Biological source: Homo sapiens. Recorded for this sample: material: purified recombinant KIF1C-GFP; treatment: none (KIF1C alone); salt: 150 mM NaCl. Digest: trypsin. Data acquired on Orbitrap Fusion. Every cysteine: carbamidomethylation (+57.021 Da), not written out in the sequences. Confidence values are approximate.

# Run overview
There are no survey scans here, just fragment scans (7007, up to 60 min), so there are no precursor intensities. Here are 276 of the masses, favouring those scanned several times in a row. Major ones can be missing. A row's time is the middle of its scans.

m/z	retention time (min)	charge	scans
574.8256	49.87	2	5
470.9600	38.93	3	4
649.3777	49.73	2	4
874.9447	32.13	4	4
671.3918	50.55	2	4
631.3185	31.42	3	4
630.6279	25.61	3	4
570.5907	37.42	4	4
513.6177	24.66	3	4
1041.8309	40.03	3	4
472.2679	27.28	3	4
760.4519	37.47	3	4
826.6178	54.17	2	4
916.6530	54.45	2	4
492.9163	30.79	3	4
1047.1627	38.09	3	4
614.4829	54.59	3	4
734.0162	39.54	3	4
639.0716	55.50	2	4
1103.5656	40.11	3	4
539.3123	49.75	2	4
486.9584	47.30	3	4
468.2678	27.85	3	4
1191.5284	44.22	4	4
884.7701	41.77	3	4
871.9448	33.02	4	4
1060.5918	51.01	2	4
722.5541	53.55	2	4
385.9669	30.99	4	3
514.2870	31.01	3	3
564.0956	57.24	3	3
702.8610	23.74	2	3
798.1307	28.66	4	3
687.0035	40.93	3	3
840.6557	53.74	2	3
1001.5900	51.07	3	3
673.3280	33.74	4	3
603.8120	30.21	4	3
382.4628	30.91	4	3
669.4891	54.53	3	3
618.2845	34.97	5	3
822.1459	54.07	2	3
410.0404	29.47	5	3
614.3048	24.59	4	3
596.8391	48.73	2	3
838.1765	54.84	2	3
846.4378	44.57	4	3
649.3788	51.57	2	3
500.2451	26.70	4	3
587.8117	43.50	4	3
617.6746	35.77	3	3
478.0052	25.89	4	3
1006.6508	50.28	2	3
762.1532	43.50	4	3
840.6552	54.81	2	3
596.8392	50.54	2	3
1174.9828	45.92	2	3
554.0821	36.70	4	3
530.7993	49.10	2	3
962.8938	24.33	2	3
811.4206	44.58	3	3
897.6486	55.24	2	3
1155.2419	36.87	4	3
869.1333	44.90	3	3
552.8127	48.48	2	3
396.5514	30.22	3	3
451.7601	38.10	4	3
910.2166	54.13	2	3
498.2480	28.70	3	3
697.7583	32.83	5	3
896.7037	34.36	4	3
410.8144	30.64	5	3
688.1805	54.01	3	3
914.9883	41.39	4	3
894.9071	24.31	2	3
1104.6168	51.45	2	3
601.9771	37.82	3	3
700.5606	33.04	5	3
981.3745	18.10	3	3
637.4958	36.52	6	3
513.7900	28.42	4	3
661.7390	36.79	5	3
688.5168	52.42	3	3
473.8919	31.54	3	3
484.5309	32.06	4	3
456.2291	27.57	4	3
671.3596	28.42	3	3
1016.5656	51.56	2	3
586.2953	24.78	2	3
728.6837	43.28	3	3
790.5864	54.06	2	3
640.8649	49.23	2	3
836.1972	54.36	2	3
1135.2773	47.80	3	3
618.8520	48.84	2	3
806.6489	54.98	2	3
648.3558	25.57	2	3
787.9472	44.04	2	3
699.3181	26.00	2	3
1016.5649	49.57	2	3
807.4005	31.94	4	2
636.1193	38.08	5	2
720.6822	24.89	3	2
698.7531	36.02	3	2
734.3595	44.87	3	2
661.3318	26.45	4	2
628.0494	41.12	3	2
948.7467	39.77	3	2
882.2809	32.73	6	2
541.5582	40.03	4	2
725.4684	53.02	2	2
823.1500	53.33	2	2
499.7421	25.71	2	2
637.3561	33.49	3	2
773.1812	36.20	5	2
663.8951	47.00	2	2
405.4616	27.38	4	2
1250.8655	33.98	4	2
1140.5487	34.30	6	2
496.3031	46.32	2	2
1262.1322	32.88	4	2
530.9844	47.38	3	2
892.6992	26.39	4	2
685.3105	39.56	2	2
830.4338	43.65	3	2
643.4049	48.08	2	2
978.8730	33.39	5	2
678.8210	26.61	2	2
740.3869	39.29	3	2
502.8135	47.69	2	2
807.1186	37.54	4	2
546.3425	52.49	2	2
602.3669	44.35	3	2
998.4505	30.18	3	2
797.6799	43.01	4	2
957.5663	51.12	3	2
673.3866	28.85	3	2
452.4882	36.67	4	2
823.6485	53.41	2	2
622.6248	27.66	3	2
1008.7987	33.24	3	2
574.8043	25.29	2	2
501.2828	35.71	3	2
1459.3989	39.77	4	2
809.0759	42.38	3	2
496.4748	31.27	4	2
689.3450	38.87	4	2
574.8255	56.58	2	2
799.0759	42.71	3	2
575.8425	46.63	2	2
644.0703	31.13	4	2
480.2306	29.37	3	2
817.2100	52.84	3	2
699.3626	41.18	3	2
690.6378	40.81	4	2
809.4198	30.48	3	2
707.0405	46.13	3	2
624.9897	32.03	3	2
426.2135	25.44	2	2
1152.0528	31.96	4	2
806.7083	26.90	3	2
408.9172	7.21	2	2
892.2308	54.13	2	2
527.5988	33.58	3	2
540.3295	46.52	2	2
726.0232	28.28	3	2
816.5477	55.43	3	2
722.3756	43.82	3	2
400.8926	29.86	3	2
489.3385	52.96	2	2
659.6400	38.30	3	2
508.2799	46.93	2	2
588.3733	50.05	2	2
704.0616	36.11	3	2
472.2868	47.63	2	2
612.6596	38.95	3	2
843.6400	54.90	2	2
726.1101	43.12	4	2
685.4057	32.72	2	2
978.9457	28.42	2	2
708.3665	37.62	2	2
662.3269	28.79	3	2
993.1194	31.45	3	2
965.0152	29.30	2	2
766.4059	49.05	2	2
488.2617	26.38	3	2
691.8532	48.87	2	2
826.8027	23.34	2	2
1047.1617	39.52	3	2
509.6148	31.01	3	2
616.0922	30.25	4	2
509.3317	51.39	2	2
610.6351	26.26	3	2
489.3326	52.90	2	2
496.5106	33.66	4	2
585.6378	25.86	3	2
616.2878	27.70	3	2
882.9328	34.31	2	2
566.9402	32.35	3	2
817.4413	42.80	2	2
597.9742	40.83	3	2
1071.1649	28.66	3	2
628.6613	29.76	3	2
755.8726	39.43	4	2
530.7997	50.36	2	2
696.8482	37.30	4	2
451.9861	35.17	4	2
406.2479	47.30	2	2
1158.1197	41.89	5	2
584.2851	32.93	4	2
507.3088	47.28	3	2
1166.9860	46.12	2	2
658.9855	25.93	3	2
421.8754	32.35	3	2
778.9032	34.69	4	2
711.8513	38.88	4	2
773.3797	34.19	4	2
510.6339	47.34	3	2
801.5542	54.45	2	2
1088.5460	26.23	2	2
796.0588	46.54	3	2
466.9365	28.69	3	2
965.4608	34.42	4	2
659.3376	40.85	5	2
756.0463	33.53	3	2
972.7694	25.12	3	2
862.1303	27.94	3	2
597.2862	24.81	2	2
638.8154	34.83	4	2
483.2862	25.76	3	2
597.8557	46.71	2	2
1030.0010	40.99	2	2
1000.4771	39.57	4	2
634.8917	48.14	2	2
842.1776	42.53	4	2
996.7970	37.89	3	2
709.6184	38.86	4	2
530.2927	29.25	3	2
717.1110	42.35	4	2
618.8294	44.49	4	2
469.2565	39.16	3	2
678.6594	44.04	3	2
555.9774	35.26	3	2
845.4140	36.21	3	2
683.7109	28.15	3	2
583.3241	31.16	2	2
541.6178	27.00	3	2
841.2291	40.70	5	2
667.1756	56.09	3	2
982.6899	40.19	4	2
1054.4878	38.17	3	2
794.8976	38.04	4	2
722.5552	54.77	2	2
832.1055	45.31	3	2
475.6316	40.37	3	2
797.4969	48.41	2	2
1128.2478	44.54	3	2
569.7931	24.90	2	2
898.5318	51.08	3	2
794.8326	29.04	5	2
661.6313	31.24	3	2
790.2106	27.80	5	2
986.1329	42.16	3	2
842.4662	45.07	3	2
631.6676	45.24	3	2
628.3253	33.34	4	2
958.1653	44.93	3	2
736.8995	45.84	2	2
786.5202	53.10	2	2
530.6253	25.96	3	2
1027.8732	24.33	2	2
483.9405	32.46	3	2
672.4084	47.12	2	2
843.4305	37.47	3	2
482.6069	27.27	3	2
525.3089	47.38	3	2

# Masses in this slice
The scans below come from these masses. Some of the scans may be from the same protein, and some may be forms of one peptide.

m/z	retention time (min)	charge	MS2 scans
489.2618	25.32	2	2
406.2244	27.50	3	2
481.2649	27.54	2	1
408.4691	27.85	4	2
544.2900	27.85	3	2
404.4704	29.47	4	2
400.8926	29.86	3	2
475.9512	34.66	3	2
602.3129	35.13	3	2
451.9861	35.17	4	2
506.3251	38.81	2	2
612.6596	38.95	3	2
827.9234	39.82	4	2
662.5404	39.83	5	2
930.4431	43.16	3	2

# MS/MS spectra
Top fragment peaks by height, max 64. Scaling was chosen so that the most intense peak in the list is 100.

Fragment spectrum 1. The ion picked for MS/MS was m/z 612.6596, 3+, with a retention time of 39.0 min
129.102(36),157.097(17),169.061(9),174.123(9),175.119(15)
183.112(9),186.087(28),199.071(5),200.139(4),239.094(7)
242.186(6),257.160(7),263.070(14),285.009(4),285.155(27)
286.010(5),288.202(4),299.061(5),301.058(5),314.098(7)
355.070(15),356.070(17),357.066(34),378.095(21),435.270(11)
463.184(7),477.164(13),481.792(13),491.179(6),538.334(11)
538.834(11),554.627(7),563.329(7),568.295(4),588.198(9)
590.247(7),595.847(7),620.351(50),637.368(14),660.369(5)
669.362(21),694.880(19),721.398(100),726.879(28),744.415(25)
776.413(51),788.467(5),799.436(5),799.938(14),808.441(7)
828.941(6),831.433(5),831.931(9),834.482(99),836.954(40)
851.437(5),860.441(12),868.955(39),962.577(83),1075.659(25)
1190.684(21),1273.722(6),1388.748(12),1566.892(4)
Call: VGQVDM(ox)DIKLTGQFIR
How sure: secure, 99%
Alternative assignments: none found
Fragment annotation:
a2 129.102
b2 157.097
y1 175.119
GQ internal 186.087
IK internal 242.186
a3 257.160
DM(ox) internal 263.070
b3 285.155
y2 288.202
DM(ox)D internal 378.095
y3 435.270
VDM(ox)D internal 477.164
y8²⁺ 481.792
DM(ox)DI internal 491.179
y9²⁺ 538.334
y9²⁺ 13C 538.834
y4 563.329
y10²⁺ 595.847
y5 620.351
y11-CH4SO²⁺ 637.368
y11²⁺ 669.362
y12-CH4SO²⁺ 694.880
y6 721.398
y12²⁺ 726.879
y13-CH4SO²⁺ 744.415
y13²⁺ 776.413
b15²⁺ 831.433
y14-NH3²⁺ 831.931
y7 834.482
y15-CH4SO²⁺ 836.954
y15-NH3²⁺ 860.441
y15²⁺ 868.955
y8 962.577
y9 1075.659
y10 1190.684
y11-CH4SO 1273.722
y12-CH4SO 1388.748

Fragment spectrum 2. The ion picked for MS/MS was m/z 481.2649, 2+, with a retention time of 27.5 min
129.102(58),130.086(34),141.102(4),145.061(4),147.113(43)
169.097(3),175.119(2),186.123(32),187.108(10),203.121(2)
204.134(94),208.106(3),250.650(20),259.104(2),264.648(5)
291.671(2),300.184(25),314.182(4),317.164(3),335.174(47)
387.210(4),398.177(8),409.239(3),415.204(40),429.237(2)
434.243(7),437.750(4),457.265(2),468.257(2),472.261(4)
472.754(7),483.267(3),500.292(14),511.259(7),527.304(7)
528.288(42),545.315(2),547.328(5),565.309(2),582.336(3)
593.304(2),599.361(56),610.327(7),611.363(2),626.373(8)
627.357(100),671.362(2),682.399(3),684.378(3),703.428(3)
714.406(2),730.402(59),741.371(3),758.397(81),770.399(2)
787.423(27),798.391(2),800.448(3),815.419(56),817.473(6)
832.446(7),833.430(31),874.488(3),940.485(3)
Call: SGNRIVMGK
How sure: secure, 99%
Alternative assignments: none found
Fragment annotation:
y1-H2O 129.102
y1-NH3 130.086
b2 145.061
y1 147.113
y2-H2O 186.123
y2-NH3 187.108
y2 204.134
b4²⁺ 208.106
b3 259.104
b5²⁺ 264.648
b6²⁺ 314.182
y3-H2O 317.164
y3 335.174
a4 387.210
b4-NH3 398.177
y7²⁺ 409.239
b4 415.204
y8-NH3²⁺ 429.237
y4 434.243
y8²⁺ 437.750
prec-H2O²⁺ 472.261
prec-NH3²⁺ 472.754
a5 500.292
b5-NH3 511.259
b5 528.288
y5 547.328
a6 599.361
b6-NH3 610.327
b6 627.357
y6 703.428
a7 730.402
b7-NH3 741.371
b7 758.397
a8 787.423
b8-NH3 798.391
y7-NH3 800.448
b8 815.419
y7 817.473
y8 874.488

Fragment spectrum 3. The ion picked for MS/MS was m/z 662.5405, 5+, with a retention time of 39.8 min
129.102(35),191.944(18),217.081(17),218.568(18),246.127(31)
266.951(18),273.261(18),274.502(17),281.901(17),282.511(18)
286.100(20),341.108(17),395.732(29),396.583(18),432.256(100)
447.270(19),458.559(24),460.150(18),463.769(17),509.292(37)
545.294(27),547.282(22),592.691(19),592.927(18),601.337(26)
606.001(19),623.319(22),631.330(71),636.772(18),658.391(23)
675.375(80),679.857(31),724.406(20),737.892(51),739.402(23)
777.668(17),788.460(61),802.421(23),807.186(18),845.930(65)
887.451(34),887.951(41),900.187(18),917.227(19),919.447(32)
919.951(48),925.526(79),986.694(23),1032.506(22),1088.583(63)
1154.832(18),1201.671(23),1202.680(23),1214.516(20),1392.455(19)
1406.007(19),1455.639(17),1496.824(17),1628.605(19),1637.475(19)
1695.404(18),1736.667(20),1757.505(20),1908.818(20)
Call: KTPHLVNLNEDPLM(ox)SECLLYHIKDGVTR
How sure: secure, 99%
Alternative assignments: none found
Fragment annotation:
SE internal 217.081
b7²⁺ 395.732
y4 432.256
PHLV internal 447.270
b9²⁺ 509.292
y5 547.282
y10²⁺ 601.337
b11²⁺ 631.330
y6 675.375
b12²⁺ 679.857
y12²⁺ 737.892
y7 788.460
y13²⁺ 802.421
y14²⁺ 845.930
y15-CH4SO²⁺ 887.451
y15-CH4SO²⁺ 13C 887.951
y15²⁺ 919.447
y15²⁺ 13C 919.951
y8 925.526
y9 1088.583
y10 1201.671
y10 13C 1202.680

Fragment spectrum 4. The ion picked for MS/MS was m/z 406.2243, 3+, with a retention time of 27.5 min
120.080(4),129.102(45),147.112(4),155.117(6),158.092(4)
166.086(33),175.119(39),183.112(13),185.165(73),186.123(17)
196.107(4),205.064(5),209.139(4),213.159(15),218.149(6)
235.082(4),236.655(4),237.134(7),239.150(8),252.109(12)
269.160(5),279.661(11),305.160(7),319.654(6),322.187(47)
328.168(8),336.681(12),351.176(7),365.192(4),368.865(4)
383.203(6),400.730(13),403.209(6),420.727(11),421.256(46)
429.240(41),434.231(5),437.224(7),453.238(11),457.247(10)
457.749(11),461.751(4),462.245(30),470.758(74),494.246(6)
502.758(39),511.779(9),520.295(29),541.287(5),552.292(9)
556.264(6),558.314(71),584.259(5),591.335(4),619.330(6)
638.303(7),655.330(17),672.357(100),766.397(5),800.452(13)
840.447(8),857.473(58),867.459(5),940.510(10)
Call: IVM(ox)GKNHVFR
How sure: secure, 99%
Alternative assignments: none found
Fragment annotation:
Imm-F 120.080
y1-NH3 158.092
y1 175.119
a2 185.165
GK internal 186.123
M(ox)G internal 205.064
HV-CO internal 209.139
b2 213.159
HV internal 237.134
NH internal 252.109
y4²⁺ 279.661
y2-NH3 305.160
y2 322.187
y5-NH3²⁺ 328.168
y5²⁺ 336.681
NHV internal 351.176
y6²⁺ 400.730
y7-NH3²⁺ 420.727
y3 421.256
y7²⁺ 429.240
GKNH internal 437.224
y8-CH4SO²⁺ 470.758
y8-NH3²⁺ 494.246
y8²⁺ 502.758
y9-CH4SO²⁺ 520.295
y4-NH3 541.287
y9²⁺ 552.292
y4 558.314
y5-NH3 655.330
y5 672.357
y6 800.452
y7-NH3 840.447
y7 857.473
y8-CH4SO 940.510

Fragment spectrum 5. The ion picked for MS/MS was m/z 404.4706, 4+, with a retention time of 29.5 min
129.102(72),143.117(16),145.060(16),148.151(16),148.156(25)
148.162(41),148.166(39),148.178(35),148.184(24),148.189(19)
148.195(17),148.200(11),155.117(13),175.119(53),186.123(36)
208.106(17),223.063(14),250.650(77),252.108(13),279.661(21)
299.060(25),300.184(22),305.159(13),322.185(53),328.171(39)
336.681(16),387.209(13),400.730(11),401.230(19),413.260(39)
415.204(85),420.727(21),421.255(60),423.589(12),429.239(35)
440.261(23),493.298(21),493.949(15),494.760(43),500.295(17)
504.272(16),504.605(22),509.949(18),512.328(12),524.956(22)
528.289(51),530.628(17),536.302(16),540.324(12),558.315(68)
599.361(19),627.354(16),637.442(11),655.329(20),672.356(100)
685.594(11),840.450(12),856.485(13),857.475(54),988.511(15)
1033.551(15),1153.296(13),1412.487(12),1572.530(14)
Against scan 2, this peptide measures about 653.34 Da heavier. Shared peaks include scan 2's b2, b4, b4²⁺, b5 and b6. Shifted by that mass: scan 2's y2 to 857.475 (y7 here), y3 to 988.511 (y8 here).
Call: SGNRIVMGKNHVFR
How sure: secure, 99%
Alternative assignments: none found
Fragment annotation:
b2 145.060
y1 175.119
GK internal 186.123
b4²⁺ 208.106
NH internal 252.108
y4²⁺ 279.661
y2-NH3 305.159
y2 322.185
y5-NH3²⁺ 328.171
y5²⁺ 336.681
a4 387.209
y6²⁺ 400.730
b4 415.204
y7-NH3²⁺ 420.727
y3 421.255
y7²⁺ 429.239
y8²⁺ 494.760
a5 500.295
y13³⁺ 509.949
b5 528.289
y4 558.315
a6 599.361
b6 627.354
y5-NH3 655.329
y5 672.356
y7-NH3 840.450
y7 857.475
y8 988.511

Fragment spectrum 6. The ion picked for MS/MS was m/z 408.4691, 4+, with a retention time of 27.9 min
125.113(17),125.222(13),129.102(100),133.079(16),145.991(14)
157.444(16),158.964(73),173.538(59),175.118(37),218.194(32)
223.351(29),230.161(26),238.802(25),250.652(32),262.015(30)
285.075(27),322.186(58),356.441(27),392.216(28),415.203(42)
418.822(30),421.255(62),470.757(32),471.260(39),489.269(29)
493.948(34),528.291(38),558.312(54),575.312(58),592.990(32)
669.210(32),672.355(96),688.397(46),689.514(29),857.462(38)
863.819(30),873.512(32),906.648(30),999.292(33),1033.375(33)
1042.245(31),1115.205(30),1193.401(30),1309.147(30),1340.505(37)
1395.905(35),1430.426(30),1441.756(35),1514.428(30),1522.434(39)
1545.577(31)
Relative to scan 5, the neutral mass is about 15.99 Da heavier. Shared peaks include scan 5's b4, b5, y1, y2, y3, y4, y5 and y7.
Call: SGNRIVM(ox)GKNHVFR
How sure: secure, 99%
Alternative assignments: none found
Fragment annotation:
y1 175.118
y2 322.186
y6-NH3²⁺ 392.216
b4 415.203
y3 421.255
b5 528.291
y4 558.312
y5 672.355
y7 857.462

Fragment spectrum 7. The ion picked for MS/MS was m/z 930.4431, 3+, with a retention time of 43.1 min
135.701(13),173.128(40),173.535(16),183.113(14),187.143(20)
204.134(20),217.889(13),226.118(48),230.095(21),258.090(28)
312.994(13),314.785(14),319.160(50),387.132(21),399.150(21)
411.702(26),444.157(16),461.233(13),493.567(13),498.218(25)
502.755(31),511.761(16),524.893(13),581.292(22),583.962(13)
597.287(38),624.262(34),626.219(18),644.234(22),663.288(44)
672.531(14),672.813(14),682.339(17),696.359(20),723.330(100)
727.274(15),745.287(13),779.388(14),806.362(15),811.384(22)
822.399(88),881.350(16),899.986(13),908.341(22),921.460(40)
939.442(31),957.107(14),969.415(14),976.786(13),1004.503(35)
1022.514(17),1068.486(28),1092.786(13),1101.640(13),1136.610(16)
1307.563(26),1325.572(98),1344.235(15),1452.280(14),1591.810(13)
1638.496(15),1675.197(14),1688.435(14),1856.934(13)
Call: SIPQPDGEVVVTLEPCEGAETYVN(deam)GK
How sure: probable, 90%
Alternative assignments: none found
Fragment annotation:
a2 173.128
b2-H2O 183.113
y2 204.134
y3 319.160
EPC internal 387.132
PDGE internal 399.150
PCEG internal 444.157
PDGEV internal 498.218
y5 581.292
PDGEVV internal 597.287
PQPDGE internal 624.262
PCEGAE internal 644.234
y12²⁺ 663.288
y6 682.339
b8-H2O 806.362
y7 811.384
y9 939.442
b10-H2O 1004.503
b10 1022.514
y10 1068.486
y12-H2O 1307.563
y12 1325.572

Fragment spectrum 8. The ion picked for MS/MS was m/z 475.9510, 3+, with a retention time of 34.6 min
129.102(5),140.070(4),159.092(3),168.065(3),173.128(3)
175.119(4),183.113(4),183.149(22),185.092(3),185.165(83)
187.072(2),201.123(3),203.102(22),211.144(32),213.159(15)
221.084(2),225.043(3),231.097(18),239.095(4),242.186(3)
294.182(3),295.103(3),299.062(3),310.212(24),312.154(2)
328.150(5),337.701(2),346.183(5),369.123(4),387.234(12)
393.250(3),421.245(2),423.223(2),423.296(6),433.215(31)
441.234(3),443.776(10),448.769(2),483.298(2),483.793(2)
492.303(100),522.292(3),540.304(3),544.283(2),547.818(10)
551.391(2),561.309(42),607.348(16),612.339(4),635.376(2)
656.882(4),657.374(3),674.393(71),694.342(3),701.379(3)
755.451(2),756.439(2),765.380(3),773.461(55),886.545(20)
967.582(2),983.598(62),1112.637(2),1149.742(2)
Call: LVTEPLVLKSGNR
How sure: secure, 99%
Alternative assignments: none found
Fragment annotation:
VT-CO internal 173.128
y1 175.119
VT-H2O internal 183.113
PL-CO internal 183.149
a2 185.165
VT internal 201.123
TE-CO internal 203.102
PL internal 211.144
b2 213.159
TE internal 231.097
LK internal 242.186
PLV internal 310.212
TEP internal 328.150
y6²⁺ 337.701
y3 346.183
y7²⁺ 387.234
PLVL internal 423.296
y4 433.215
TEPL internal 441.234
y8²⁺ 443.776
y9-H2O²⁺ 483.298
y9-NH3²⁺ 483.793
y9²⁺ 492.303
b5-H2O 522.292
b5 540.304
y5-NH3 544.283
y10-H2O²⁺ 547.818
PLVLK internal 551.391
y5 561.309
y11²⁺ 607.348
b6-H2O 635.376
y12²⁺ 656.882
y6 674.393
y7-H2O 755.451
y7-NH3 756.439
y7 773.461
y8 886.545
y9 983.598
y10 1112.637

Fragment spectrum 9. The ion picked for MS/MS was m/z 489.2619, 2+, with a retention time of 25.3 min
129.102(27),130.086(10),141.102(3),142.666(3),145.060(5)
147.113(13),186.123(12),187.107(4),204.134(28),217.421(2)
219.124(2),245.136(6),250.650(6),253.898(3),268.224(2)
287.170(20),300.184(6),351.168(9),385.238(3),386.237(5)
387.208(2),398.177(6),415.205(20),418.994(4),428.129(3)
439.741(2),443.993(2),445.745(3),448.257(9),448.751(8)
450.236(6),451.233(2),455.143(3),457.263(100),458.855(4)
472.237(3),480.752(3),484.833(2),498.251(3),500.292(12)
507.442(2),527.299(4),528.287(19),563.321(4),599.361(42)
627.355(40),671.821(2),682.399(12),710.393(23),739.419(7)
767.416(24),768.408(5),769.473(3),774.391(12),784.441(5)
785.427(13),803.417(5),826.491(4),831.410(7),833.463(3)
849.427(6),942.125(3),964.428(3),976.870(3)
Relative to scan 2, this peptide measures about 15.99 Da heavier. The peaks in common include scan 2's b2, b4, b5, b6, y1 and y2. Shifted by that mass: that scan's b7 to 774.391, b8 to 831.410, y3 to 351.168, y4 to 450.236, y5 to 563.321.
Call: SGNRIVM(ox)GK
How sure: secure, 99%
Alternative assignments: none found
Fragment annotation:
y1-H2O 129.102
y1-NH3 130.086
b2 145.060
y1 147.113
y2-H2O 186.123
y2-NH3 187.107
y2 204.134
y3-CH4SO 287.170
y3 351.168
y4-CH4SO 386.237
a4 387.208
b4-NH3 398.177
b4 415.205
y8²⁺ 445.745
y4 450.236
prec-CH4SO²⁺ 457.263
prec-NH3²⁺ 480.752
a5 500.292
b5 528.287
y5 563.321
a6 599.361
b6 627.355
b7-CH4SO 710.393
b8-CH4SO 767.416
b7 774.391
a8 803.417
y8-CH4SO 826.491
b8 831.410
y7 833.463

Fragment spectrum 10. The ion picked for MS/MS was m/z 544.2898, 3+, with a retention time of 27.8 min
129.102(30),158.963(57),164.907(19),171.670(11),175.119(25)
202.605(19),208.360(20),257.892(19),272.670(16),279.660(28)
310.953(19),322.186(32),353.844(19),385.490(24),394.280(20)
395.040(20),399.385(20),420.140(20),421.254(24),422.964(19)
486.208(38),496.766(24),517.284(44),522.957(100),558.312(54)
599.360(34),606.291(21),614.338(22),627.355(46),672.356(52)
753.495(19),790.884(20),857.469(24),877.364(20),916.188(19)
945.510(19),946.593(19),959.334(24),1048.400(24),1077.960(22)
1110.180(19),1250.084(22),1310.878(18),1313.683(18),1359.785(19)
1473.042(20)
The same neutral mass as scan 6, at another charge and at about the same time. Recurring here: that scan's y1, y2, y3, y4, y5 and y7.
Call: SGNRIVM(ox)GKNHVFR
How sure: secure, 99%
Alternative assignments: none found
Fragment annotation:
y1 175.119
y4²⁺ 279.660
y2 322.186
y3 421.254
prec-CH4SO³⁺ 522.957
y4 558.312
a6 599.360
b6 627.355
y5 672.356
y7 857.469

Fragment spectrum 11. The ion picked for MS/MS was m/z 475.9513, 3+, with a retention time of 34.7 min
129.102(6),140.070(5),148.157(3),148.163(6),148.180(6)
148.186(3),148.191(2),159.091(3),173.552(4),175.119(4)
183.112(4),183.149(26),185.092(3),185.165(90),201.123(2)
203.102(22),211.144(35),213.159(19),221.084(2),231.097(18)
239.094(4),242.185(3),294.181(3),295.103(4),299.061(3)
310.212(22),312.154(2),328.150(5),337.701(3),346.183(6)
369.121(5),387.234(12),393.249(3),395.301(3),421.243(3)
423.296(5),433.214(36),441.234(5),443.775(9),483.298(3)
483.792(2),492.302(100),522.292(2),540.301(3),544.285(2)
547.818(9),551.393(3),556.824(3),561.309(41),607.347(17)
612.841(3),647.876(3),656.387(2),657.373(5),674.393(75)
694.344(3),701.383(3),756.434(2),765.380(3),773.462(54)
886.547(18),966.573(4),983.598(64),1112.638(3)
Same precursor as scan 8 and at about the same time. The peaks in common include that scan's y7, y7²⁺, y8, y8²⁺, y9, y9²⁺, y10 and y11²⁺.
Call: LVTEPLVLKSGNR
How sure: secure, 99%
Alternative assignments: none found
Fragment annotation:
y1 175.119
VT-H2O internal 183.112
PL-CO internal 183.149
a2 185.165
VT internal 201.123
TE-CO internal 203.102
PL internal 211.144
b2 213.159
TE internal 231.097
LK internal 242.185
PLV internal 310.212
TEP internal 328.150
y6²⁺ 337.701
y3 346.183
y7²⁺ 387.234
PLVL internal 423.296
y4 433.214
TEPL internal 441.234
y8²⁺ 443.775
y9-H2O²⁺ 483.298
y9-NH3²⁺ 483.792
y9²⁺ 492.302
b5-H2O 522.292
b5 540.301
y5-NH3 544.285
y10-H2O²⁺ 547.818
PLVLK internal 551.393
y10²⁺ 556.824
y5 561.309
y11²⁺ 607.347
y12-H2O²⁺ 647.876
y6-H2O 656.387
y6 674.393
y7-NH3 756.434
y7 773.462
y8 886.547
y9-NH3 966.573
y9 983.598
y10 1112.638

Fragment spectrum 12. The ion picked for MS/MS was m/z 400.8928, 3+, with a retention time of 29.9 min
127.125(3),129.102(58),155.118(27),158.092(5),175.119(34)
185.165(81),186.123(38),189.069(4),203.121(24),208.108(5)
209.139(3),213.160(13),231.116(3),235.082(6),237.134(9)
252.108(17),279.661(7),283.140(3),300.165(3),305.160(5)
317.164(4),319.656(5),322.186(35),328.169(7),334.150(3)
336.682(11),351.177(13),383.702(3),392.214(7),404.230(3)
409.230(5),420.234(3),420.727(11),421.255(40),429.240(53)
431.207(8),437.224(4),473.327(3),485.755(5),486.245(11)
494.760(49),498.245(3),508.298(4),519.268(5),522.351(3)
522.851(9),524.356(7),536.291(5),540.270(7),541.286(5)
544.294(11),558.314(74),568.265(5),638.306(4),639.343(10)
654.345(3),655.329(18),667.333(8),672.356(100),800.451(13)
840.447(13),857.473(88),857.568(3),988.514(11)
Relative to scan 4, this peptide measures about 15.99 Da lighter. Recurring here: that scan's y3, y4, y4²⁺, y5, y5²⁺, y6, y7 and y7²⁺. Moved by the same mass, divided by the ion's charge: that scan's y8²⁺ to 494.760, y9²⁺ to 544.294.
Call: IVMGKNHVFR
How sure: secure, 99%
Alternative assignments: none found
Fragment annotation:
y1-NH3 158.092
y1 175.119
a2 185.165
GK internal 186.123
MG internal 189.069
VM-CO internal 203.121
HV-CO internal 209.139
b2 213.160
VM internal 231.116
HV internal 237.134
NH internal 252.108
y4²⁺ 279.661
GKN internal 300.165
y2-NH3 305.160
MGK internal 317.164
y2 322.186
y5-NH3²⁺ 328.169
y5²⁺ 336.682
NHV internal 351.177
y6-NH3²⁺ 392.214
y3-NH3 404.230
y7-NH3²⁺ 420.727
y3 421.255
y7²⁺ 429.240
MGKN internal 431.207
GKNH internal 437.224
y8-NH3²⁺ 486.245
y8²⁺ 494.760
NHVF internal 498.245
y4-NH3 541.286
y9²⁺ 544.294
y4 558.314
y5-NH3 655.329
y5 672.356
y6 800.451
y7-NH3 840.447
y7 857.473
y8 988.514

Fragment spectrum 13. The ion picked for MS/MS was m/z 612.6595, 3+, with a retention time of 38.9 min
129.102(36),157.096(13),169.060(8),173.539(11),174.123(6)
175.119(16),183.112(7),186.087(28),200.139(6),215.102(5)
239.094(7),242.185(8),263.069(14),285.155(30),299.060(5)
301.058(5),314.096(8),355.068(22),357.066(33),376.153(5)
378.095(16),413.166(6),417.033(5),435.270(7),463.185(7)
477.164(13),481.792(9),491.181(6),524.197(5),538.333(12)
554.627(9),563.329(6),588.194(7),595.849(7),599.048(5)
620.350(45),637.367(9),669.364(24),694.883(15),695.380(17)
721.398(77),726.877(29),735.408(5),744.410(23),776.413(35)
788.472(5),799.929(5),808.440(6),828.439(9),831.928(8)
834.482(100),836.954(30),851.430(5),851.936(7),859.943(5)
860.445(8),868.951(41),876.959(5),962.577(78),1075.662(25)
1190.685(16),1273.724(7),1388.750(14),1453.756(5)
Same precursor as scan 1 and at about the same time. Shared peaks include scan 1's y9, y9²⁺, y10, y10²⁺, y11²⁺, y12²⁺, y13²⁺ and y15²⁺.
Call: VGQVDM(ox)DIKLTGQFIR
How sure: secure, 99%
Alternative assignments: none found
Fragment annotation:
a2 129.102
b2 157.096
y1 175.119
GQ internal 186.087
VD internal 215.102
IK internal 242.185
DM(ox) internal 263.069
b3 285.155
M(ox)DI internal 376.153
DM(ox)D internal 378.095
y3 435.270
VDM(ox)D internal 477.164
y8²⁺ 481.792
DM(ox)DI internal 491.181
y9²⁺ 538.333
y4 563.329
y10²⁺ 595.849
y5 620.350
y11-CH4SO²⁺ 637.367
y11²⁺ 669.364
y12-CH4SO²⁺ 694.883
y12-CH4SO²⁺ 13C 695.380
y6 721.398
y12²⁺ 726.877
y13-CH4SO²⁺ 744.410
y13²⁺ 776.413
y14-NH3²⁺ 831.928
y7 834.482
y15-CH4SO²⁺ 836.954
y15-H2O²⁺ 859.943
y15-NH3²⁺ 860.445
y15²⁺ 868.951
y8 962.577
y9 1075.662
y10 1190.685
y11-CH4SO 1273.724
y12-CH4SO 1388.750

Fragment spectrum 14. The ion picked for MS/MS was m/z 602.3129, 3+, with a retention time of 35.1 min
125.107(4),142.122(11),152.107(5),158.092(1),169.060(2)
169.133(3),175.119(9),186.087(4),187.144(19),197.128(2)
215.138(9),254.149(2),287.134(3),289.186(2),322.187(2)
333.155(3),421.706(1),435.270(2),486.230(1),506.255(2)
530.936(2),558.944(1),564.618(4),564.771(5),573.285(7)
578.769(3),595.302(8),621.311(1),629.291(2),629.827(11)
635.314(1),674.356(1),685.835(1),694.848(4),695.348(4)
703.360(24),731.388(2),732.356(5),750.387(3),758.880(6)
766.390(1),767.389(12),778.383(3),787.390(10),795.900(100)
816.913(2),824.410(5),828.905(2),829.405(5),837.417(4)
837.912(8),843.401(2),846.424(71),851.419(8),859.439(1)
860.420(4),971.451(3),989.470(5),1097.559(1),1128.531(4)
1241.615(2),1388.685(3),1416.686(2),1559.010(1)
Call: LTGQFIREQHCLFR
How sure: secure, 99%
Alternative assignments: none found
Fragment annotation:
y1-NH3 158.092
y1 175.119
GQ internal 186.087
a2 187.144
b2-H2O 197.128
b2 215.138
b3-H2O 254.149
TGQ internal 287.134
y2 322.187
GQF internal 333.155
y3 435.270
y7-H2O²⁺ 486.230
y12³⁺ 530.936
y13³⁺ 564.618
y8-NH3²⁺ 564.771
y8²⁺ 573.285
y4 595.302
y9-NH3²⁺ 621.311
y9²⁺ 629.827
b11²⁺ 685.835
y10-NH3²⁺ 694.848
y10-NH3²⁺ 13C 695.348
y10²⁺ 703.360
y5 732.356
y11-NH3²⁺ 758.880
y11²⁺ 767.389
y12-NH3²⁺ 787.390
y12²⁺ 795.900
y13-H2O²⁺ 837.417
y13-NH3²⁺ 837.912
y13²⁺ 846.424
y6 860.420
y7-H2O 971.451
y7 989.470
y8-NH3 1128.531
y9-NH3 1241.615
y10-NH3 1388.685

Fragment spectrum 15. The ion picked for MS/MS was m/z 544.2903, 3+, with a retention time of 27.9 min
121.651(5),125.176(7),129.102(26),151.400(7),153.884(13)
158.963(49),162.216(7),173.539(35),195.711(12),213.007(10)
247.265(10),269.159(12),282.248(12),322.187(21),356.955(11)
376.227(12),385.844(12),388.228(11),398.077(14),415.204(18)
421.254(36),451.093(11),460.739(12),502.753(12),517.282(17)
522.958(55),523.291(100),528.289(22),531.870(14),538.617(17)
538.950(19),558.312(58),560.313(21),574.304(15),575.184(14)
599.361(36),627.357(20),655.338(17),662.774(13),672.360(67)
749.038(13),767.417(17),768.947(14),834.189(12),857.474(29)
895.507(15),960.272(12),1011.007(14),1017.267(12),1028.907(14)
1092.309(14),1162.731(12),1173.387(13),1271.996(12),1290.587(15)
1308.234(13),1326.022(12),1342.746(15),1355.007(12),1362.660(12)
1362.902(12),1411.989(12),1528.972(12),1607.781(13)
Same precursor as scan 10 and at about the same time. The peaks in common include scan 10's b6, y2, y3, y4, y5 and y7.
Call: SGNRIVM(ox)GKNHVFR
How sure: secure, 99%
Alternative assignments: none found
Fragment annotation:
y2 322.187
b4 415.204
y3 421.254
y8²⁺ 502.753
prec-CH4SO³⁺ 522.958
prec-CH4SO³⁺ 13C 523.291
b5 528.289
prec-NH3³⁺ 538.617
prec-NH3³⁺ 13C 538.950
y4 558.312
a6 599.361
b6 627.357
b12²⁺ 655.338
y5 672.360
b8-CH4SO 767.417
y7 857.474
b9-CH4SO 895.507

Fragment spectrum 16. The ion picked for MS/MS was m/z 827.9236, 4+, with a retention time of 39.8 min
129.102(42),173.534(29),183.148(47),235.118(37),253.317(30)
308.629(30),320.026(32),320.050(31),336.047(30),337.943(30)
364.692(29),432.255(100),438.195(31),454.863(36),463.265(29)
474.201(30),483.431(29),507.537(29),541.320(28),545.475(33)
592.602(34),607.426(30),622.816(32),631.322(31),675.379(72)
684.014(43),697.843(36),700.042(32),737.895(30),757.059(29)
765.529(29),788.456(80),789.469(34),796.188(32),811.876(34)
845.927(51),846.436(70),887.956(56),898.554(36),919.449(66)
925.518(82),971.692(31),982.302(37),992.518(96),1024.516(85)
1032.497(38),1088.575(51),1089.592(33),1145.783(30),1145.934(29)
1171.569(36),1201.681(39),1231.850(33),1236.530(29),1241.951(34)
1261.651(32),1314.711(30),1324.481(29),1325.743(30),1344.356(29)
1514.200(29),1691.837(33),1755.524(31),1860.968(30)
Same neutral mass as scan 3, at another charge and at about the same time. Shared peaks include scan 3's y6, y7, y8, y9, y10, y12²⁺, y14²⁺ and y15²⁺.
Call: KTPHLVNLNEDPLM(ox)SECLLYHIKDGVTR
How sure: probable, 90%
Alternative assignments: none found
Fragment annotation:
y4 432.255
y8²⁺ 463.265
b11-NH3²⁺ 622.816
b11²⁺ 631.322
y6 675.379
y12²⁺ 737.895
y7 788.456
y14²⁺ 845.927
y14²⁺ 13C 846.436
y15²⁺ 919.449
y8 925.518
y17-CH4SO²⁺ 992.518
y17²⁺ 1024.516
y9 1088.575
y10 1201.681
b11 1261.651

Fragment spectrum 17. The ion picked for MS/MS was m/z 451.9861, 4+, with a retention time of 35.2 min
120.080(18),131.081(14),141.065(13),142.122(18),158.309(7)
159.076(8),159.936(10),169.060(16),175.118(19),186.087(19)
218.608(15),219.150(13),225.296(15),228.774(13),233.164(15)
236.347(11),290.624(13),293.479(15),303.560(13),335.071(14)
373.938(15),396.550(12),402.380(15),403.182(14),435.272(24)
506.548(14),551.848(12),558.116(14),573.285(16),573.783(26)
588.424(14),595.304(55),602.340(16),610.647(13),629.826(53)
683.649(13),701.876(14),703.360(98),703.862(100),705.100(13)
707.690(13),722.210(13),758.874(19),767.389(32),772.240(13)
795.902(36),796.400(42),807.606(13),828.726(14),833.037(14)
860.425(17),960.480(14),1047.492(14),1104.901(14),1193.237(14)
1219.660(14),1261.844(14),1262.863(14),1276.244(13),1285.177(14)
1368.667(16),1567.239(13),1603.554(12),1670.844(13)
Same neutral mass as scan 14, in a different charge state and at about the same time. Shared peaks include scan 14's y3, y4, y6, y8²⁺, y9²⁺, y10²⁺, y11²⁺ and y12²⁺.
Call: LTGQFIREQHCLFR
How sure: secure, 99%
Alternative assignments: none found
Fragment annotation:
Imm-F 120.080
y1 175.118
y3 435.272
y8²⁺ 573.285
y4 595.304
y9²⁺ 629.826
y10²⁺ 703.360
y10²⁺ 13C 703.862
y11-NH3²⁺ 758.874
y11²⁺ 767.389
y12²⁺ 795.902
y12²⁺ 13C 796.400
y6 860.425

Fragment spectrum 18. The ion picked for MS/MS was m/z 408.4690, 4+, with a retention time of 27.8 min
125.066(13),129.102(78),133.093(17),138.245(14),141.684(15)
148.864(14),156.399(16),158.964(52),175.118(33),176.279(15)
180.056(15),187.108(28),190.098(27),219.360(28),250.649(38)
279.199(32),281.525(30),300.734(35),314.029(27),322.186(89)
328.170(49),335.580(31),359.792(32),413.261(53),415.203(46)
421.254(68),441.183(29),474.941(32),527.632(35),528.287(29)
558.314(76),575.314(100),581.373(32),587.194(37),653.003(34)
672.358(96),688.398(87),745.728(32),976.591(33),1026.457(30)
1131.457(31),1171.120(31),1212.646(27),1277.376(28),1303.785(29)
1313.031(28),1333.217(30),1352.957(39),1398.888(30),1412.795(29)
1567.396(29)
The same precursor as scan 6 and at about the same time. Shared peaks include scan 6's b4, b5, y1, y2, y3, y4 and y5.
Call: SGNRIVM(ox)GKNHVFR
How sure: secure, 99%
Alternative assignments: none found
Fragment annotation:
y1 175.118
y2 322.186
y5-NH3²⁺ 328.170
b4 415.203
y3 421.254
b5 528.287
y4 558.314
y5 672.358

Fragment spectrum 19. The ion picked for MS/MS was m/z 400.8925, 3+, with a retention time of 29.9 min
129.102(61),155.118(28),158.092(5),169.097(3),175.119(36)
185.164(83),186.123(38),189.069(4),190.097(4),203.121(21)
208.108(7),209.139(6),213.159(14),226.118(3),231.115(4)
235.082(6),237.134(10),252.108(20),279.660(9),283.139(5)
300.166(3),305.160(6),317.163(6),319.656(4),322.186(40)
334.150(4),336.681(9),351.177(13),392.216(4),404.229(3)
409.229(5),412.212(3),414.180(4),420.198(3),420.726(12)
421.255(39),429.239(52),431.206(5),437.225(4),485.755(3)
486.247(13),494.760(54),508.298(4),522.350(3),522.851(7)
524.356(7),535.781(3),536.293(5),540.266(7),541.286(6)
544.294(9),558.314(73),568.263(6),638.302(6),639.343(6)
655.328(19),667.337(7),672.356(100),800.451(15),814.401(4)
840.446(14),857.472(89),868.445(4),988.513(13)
Same precursor as scan 12 and at about the same time. Shared peaks include scan 12's y5, y5²⁺, y6, y7, y7²⁺, y8, y8²⁺ and y9²⁺.
Call: IVMGKNHVFR
How sure: secure, 99%
Alternative assignments: none found
Fragment annotation:
y1-NH3 158.092
y1 175.119
a2 185.164
GK internal 186.123
MG internal 189.069
VM-CO internal 203.121
HV-CO internal 209.139
b2 213.159
VM internal 231.115
HV internal 237.134
NH internal 252.108
y4²⁺ 279.660
GKN internal 300.166
y2-NH3 305.160
MGK internal 317.163
y2 322.186
y5²⁺ 336.681
NHV internal 351.177
y6-NH3²⁺ 392.216
y3-NH3 404.229
y7-NH3²⁺ 420.726
y3 421.255
y7²⁺ 429.239
MGKN internal 431.206
GKNH internal 437.225
y8-NH3²⁺ 486.247
y8²⁺ 494.760
y9-NH3²⁺ 535.781
y4-NH3 541.286
y9²⁺ 544.294
y4 558.314
y5-NH3 655.328
y5 672.356
y6 800.451
y7-NH3 840.446
y7 857.472
y8 988.513

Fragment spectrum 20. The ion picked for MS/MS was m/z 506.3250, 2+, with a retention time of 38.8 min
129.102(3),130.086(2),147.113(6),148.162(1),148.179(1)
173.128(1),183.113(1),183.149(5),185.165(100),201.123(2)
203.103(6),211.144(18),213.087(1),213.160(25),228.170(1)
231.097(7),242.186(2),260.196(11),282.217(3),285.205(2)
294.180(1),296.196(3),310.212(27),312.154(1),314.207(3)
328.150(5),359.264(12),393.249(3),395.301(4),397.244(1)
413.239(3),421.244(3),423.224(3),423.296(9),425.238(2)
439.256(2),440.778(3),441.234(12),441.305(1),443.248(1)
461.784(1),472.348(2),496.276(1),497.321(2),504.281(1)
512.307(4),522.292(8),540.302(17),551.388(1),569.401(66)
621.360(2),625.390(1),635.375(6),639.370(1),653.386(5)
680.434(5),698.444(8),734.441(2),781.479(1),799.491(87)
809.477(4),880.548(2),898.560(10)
Against scan 8, this peptide measures about 414.20 Da lighter. Recurring here: that scan's b2 and b5. Shifted by that mass: scan 8's y5 to 147.113 (y1 here), y6 to 260.196 (y2 here), y7 to 359.264 (y3 here), y8 to 472.348 (y4 here), y9 to 569.401 (y5 here).
Call: LVTEPLVLK
How sure: secure, 99%
Alternative assignments: none found
Fragment annotation:
y1-H2O 129.102
y1-NH3 130.086
y1 147.113
VT-CO internal 173.128
VT-H2O internal 183.113
PL-CO internal 183.149
a2 185.165
VT internal 201.123
TE-CO internal 203.103
PL internal 211.144
TE-H2O internal 213.087
b2 213.160
TE internal 231.097
y2-H2O 242.186
y2 260.196
y5²⁺ 285.205
b3-H2O 296.196
PLV internal 310.212
b3 314.207
TEP internal 328.150
y3 359.264
PLVL internal 423.296
b4-H2O 425.238
EPLV internal 439.256
y8-H2O²⁺ 440.778
TEPL internal 441.234
b4 443.248
y4 472.348
prec-H2O²⁺ 497.321
a5 512.307
b5-H2O 522.292
b5 540.302
y5 569.401
a6 625.390
b6-H2O 635.375
b6 653.386
y6-H2O 680.434
y6 698.444
b7-H2O 734.441
y7-H2O 781.479
y7 799.491
y8-H2O 880.548
y8 898.560

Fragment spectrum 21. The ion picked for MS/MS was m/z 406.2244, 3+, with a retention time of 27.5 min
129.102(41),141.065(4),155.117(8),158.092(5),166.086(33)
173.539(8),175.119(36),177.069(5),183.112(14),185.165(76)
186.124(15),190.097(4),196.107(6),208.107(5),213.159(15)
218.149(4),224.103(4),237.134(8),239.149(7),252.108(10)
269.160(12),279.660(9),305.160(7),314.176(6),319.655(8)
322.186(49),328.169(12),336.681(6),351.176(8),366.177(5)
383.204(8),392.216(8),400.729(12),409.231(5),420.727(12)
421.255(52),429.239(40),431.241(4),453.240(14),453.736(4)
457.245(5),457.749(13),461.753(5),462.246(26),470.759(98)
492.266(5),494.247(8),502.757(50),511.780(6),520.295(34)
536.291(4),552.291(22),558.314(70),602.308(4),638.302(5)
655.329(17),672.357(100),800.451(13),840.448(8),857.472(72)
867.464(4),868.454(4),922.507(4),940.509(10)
The same precursor as scan 4 and at about the same time. Recurring here: scan 4's y5, y5²⁺, y6, y6²⁺, y7, y7²⁺, y8²⁺ and y9²⁺.
Call: IVM(ox)GKNHVFR
How sure: secure, 99%
Alternative assignments: none found
Fragment annotation:
y1-NH3 158.092
y1 175.119
a2 185.165
GK internal 186.124
b2 213.159
HV internal 237.134
NH internal 252.108
y4²⁺ 279.660
y2-NH3 305.160
y2 322.186
y5-NH3²⁺ 328.169
y5²⁺ 336.681
NHV internal 351.176
y6-NH3²⁺ 392.216
y6²⁺ 400.729
y7-NH3²⁺ 420.727
y3 421.255
y7²⁺ 429.239
y8-CH4SO²⁺ 470.759
y8-NH3²⁺ 494.247
y8²⁺ 502.757
y9-CH4SO²⁺ 520.295
y9²⁺ 552.291
y4 558.314
y5-NH3 655.329
y5 672.357
y6 800.451
y7-NH3 840.448
y7 857.472
y8-CH4SO 940.509

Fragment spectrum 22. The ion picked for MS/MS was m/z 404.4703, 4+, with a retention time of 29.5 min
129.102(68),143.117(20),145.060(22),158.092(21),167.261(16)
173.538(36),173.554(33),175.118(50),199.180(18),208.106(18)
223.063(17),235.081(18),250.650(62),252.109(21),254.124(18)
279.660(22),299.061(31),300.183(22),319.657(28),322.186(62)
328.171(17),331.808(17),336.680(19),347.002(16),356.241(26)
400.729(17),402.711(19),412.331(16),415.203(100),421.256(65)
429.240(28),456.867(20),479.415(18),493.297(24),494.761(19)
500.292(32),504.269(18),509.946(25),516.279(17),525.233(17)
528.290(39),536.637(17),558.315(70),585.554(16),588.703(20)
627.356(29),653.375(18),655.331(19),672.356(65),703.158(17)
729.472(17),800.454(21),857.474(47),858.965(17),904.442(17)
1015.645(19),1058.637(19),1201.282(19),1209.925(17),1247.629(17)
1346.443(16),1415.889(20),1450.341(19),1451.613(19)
Same precursor as scan 5 and at about the same time. The peaks in common include that scan's y4²⁺, y5, y5²⁺, y6²⁺, y7, y7²⁺, y8²⁺ and y13³⁺.
Call: SGNRIVMGKNHVFR
How sure: secure, 99%
Alternative assignments: none found
Fragment annotation:
b2 145.060
y1-NH3 158.092
y1 175.118
b4²⁺ 208.106
NH internal 252.109
y4²⁺ 279.660
y2 322.186
y5-NH3²⁺ 328.171
y5²⁺ 336.680
y6²⁺ 400.729
b4 415.203
y3 421.256
y7²⁺ 429.240
y8²⁺ 494.761
a5 500.292
y13³⁺ 509.946
b5 528.290
y4 558.315
b6 627.356
y5-NH3 655.331
y5 672.356
y6 800.454
y7 857.474

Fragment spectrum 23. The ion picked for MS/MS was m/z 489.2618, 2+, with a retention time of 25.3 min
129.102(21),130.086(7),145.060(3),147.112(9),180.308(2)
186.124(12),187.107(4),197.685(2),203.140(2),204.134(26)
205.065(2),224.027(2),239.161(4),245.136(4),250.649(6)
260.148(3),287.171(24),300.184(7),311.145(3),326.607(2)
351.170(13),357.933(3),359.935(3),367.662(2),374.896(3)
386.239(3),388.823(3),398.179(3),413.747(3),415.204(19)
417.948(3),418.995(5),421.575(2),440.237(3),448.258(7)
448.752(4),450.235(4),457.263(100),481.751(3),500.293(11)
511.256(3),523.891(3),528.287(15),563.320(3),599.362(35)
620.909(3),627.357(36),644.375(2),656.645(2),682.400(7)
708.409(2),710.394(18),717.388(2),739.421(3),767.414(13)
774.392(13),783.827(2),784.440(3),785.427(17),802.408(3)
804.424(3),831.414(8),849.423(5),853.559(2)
Same precursor as scan 9 and at about the same time. The peaks in common include scan 9's b6, b7, b8, y1, y2, y3, y4 and y5.
Call: SGNRIVM(ox)GK
How sure: secure, 99%
Alternative assignments: none found
Fragment annotation:
y1-H2O 129.102
y1-NH3 130.086
b2 145.060
y1 147.112
y2-H2O 186.124
y2-NH3 187.107
y2 204.134
y3-CH4SO 287.171
y3 351.170
y4-CH4SO 386.239
b4-NH3 398.179
b4 415.204
y4 450.235
prec-CH4SO²⁺ 457.263
a5 500.293
b5-NH3 511.256
b5 528.287
y5 563.320
a6 599.362
b6 627.357
b7-CH4SO 710.394
b8-CH4SO 767.414
b7 774.392
b8 831.414

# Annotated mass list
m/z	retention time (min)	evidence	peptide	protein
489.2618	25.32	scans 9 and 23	SGNRIVM(ox)GK	KIF1C
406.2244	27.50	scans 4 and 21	IVM(ox)GKNHVFR	KIF1C
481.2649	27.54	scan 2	SGNRIVMGK	KIF1C
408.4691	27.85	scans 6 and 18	SGNRIVM(ox)GKNHVFR	KIF1C
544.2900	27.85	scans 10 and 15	SGNRIVM(ox)GKNHVFR	KIF1C
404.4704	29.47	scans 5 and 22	SGNRIVMGKNHVFR	KIF1C
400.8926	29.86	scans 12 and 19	IVMGKNHVFR	KIF1C
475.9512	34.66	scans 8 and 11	LVTEPLVLKSGNR	KIF1C
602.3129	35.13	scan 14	LTGQFIREQHCLFR	KIF1C
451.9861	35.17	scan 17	LTGQFIREQHCLFR	KIF1C
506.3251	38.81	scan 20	LVTEPLVLK	KIF1C
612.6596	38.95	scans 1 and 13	VGQVDM(ox)DIKLTGQFIR	KIF1C
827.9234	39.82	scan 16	KTPHLVNLNEDPLM(ox)SECLLYHIKDGVTR	KIF1C
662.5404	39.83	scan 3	KTPHLVNLNEDPLM(ox)SECLLYHIKDGVTR	KIF1C
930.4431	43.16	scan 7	SIPQPDGEVVVTLEPCEGAETYVN(deam)GK	KIF1C

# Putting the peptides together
- Scans 1, 2, 3, 4, 5, 6, 7, 8, 9, 10, 11, 12, 13, 14, 15, 16, 17, 18, 19, 20, 21, 22 and 23: 9 peptides of Kinesin-like protein KIF1C (KIF1C, O43896). These scans cover residues 497-596 of its 1103 residues.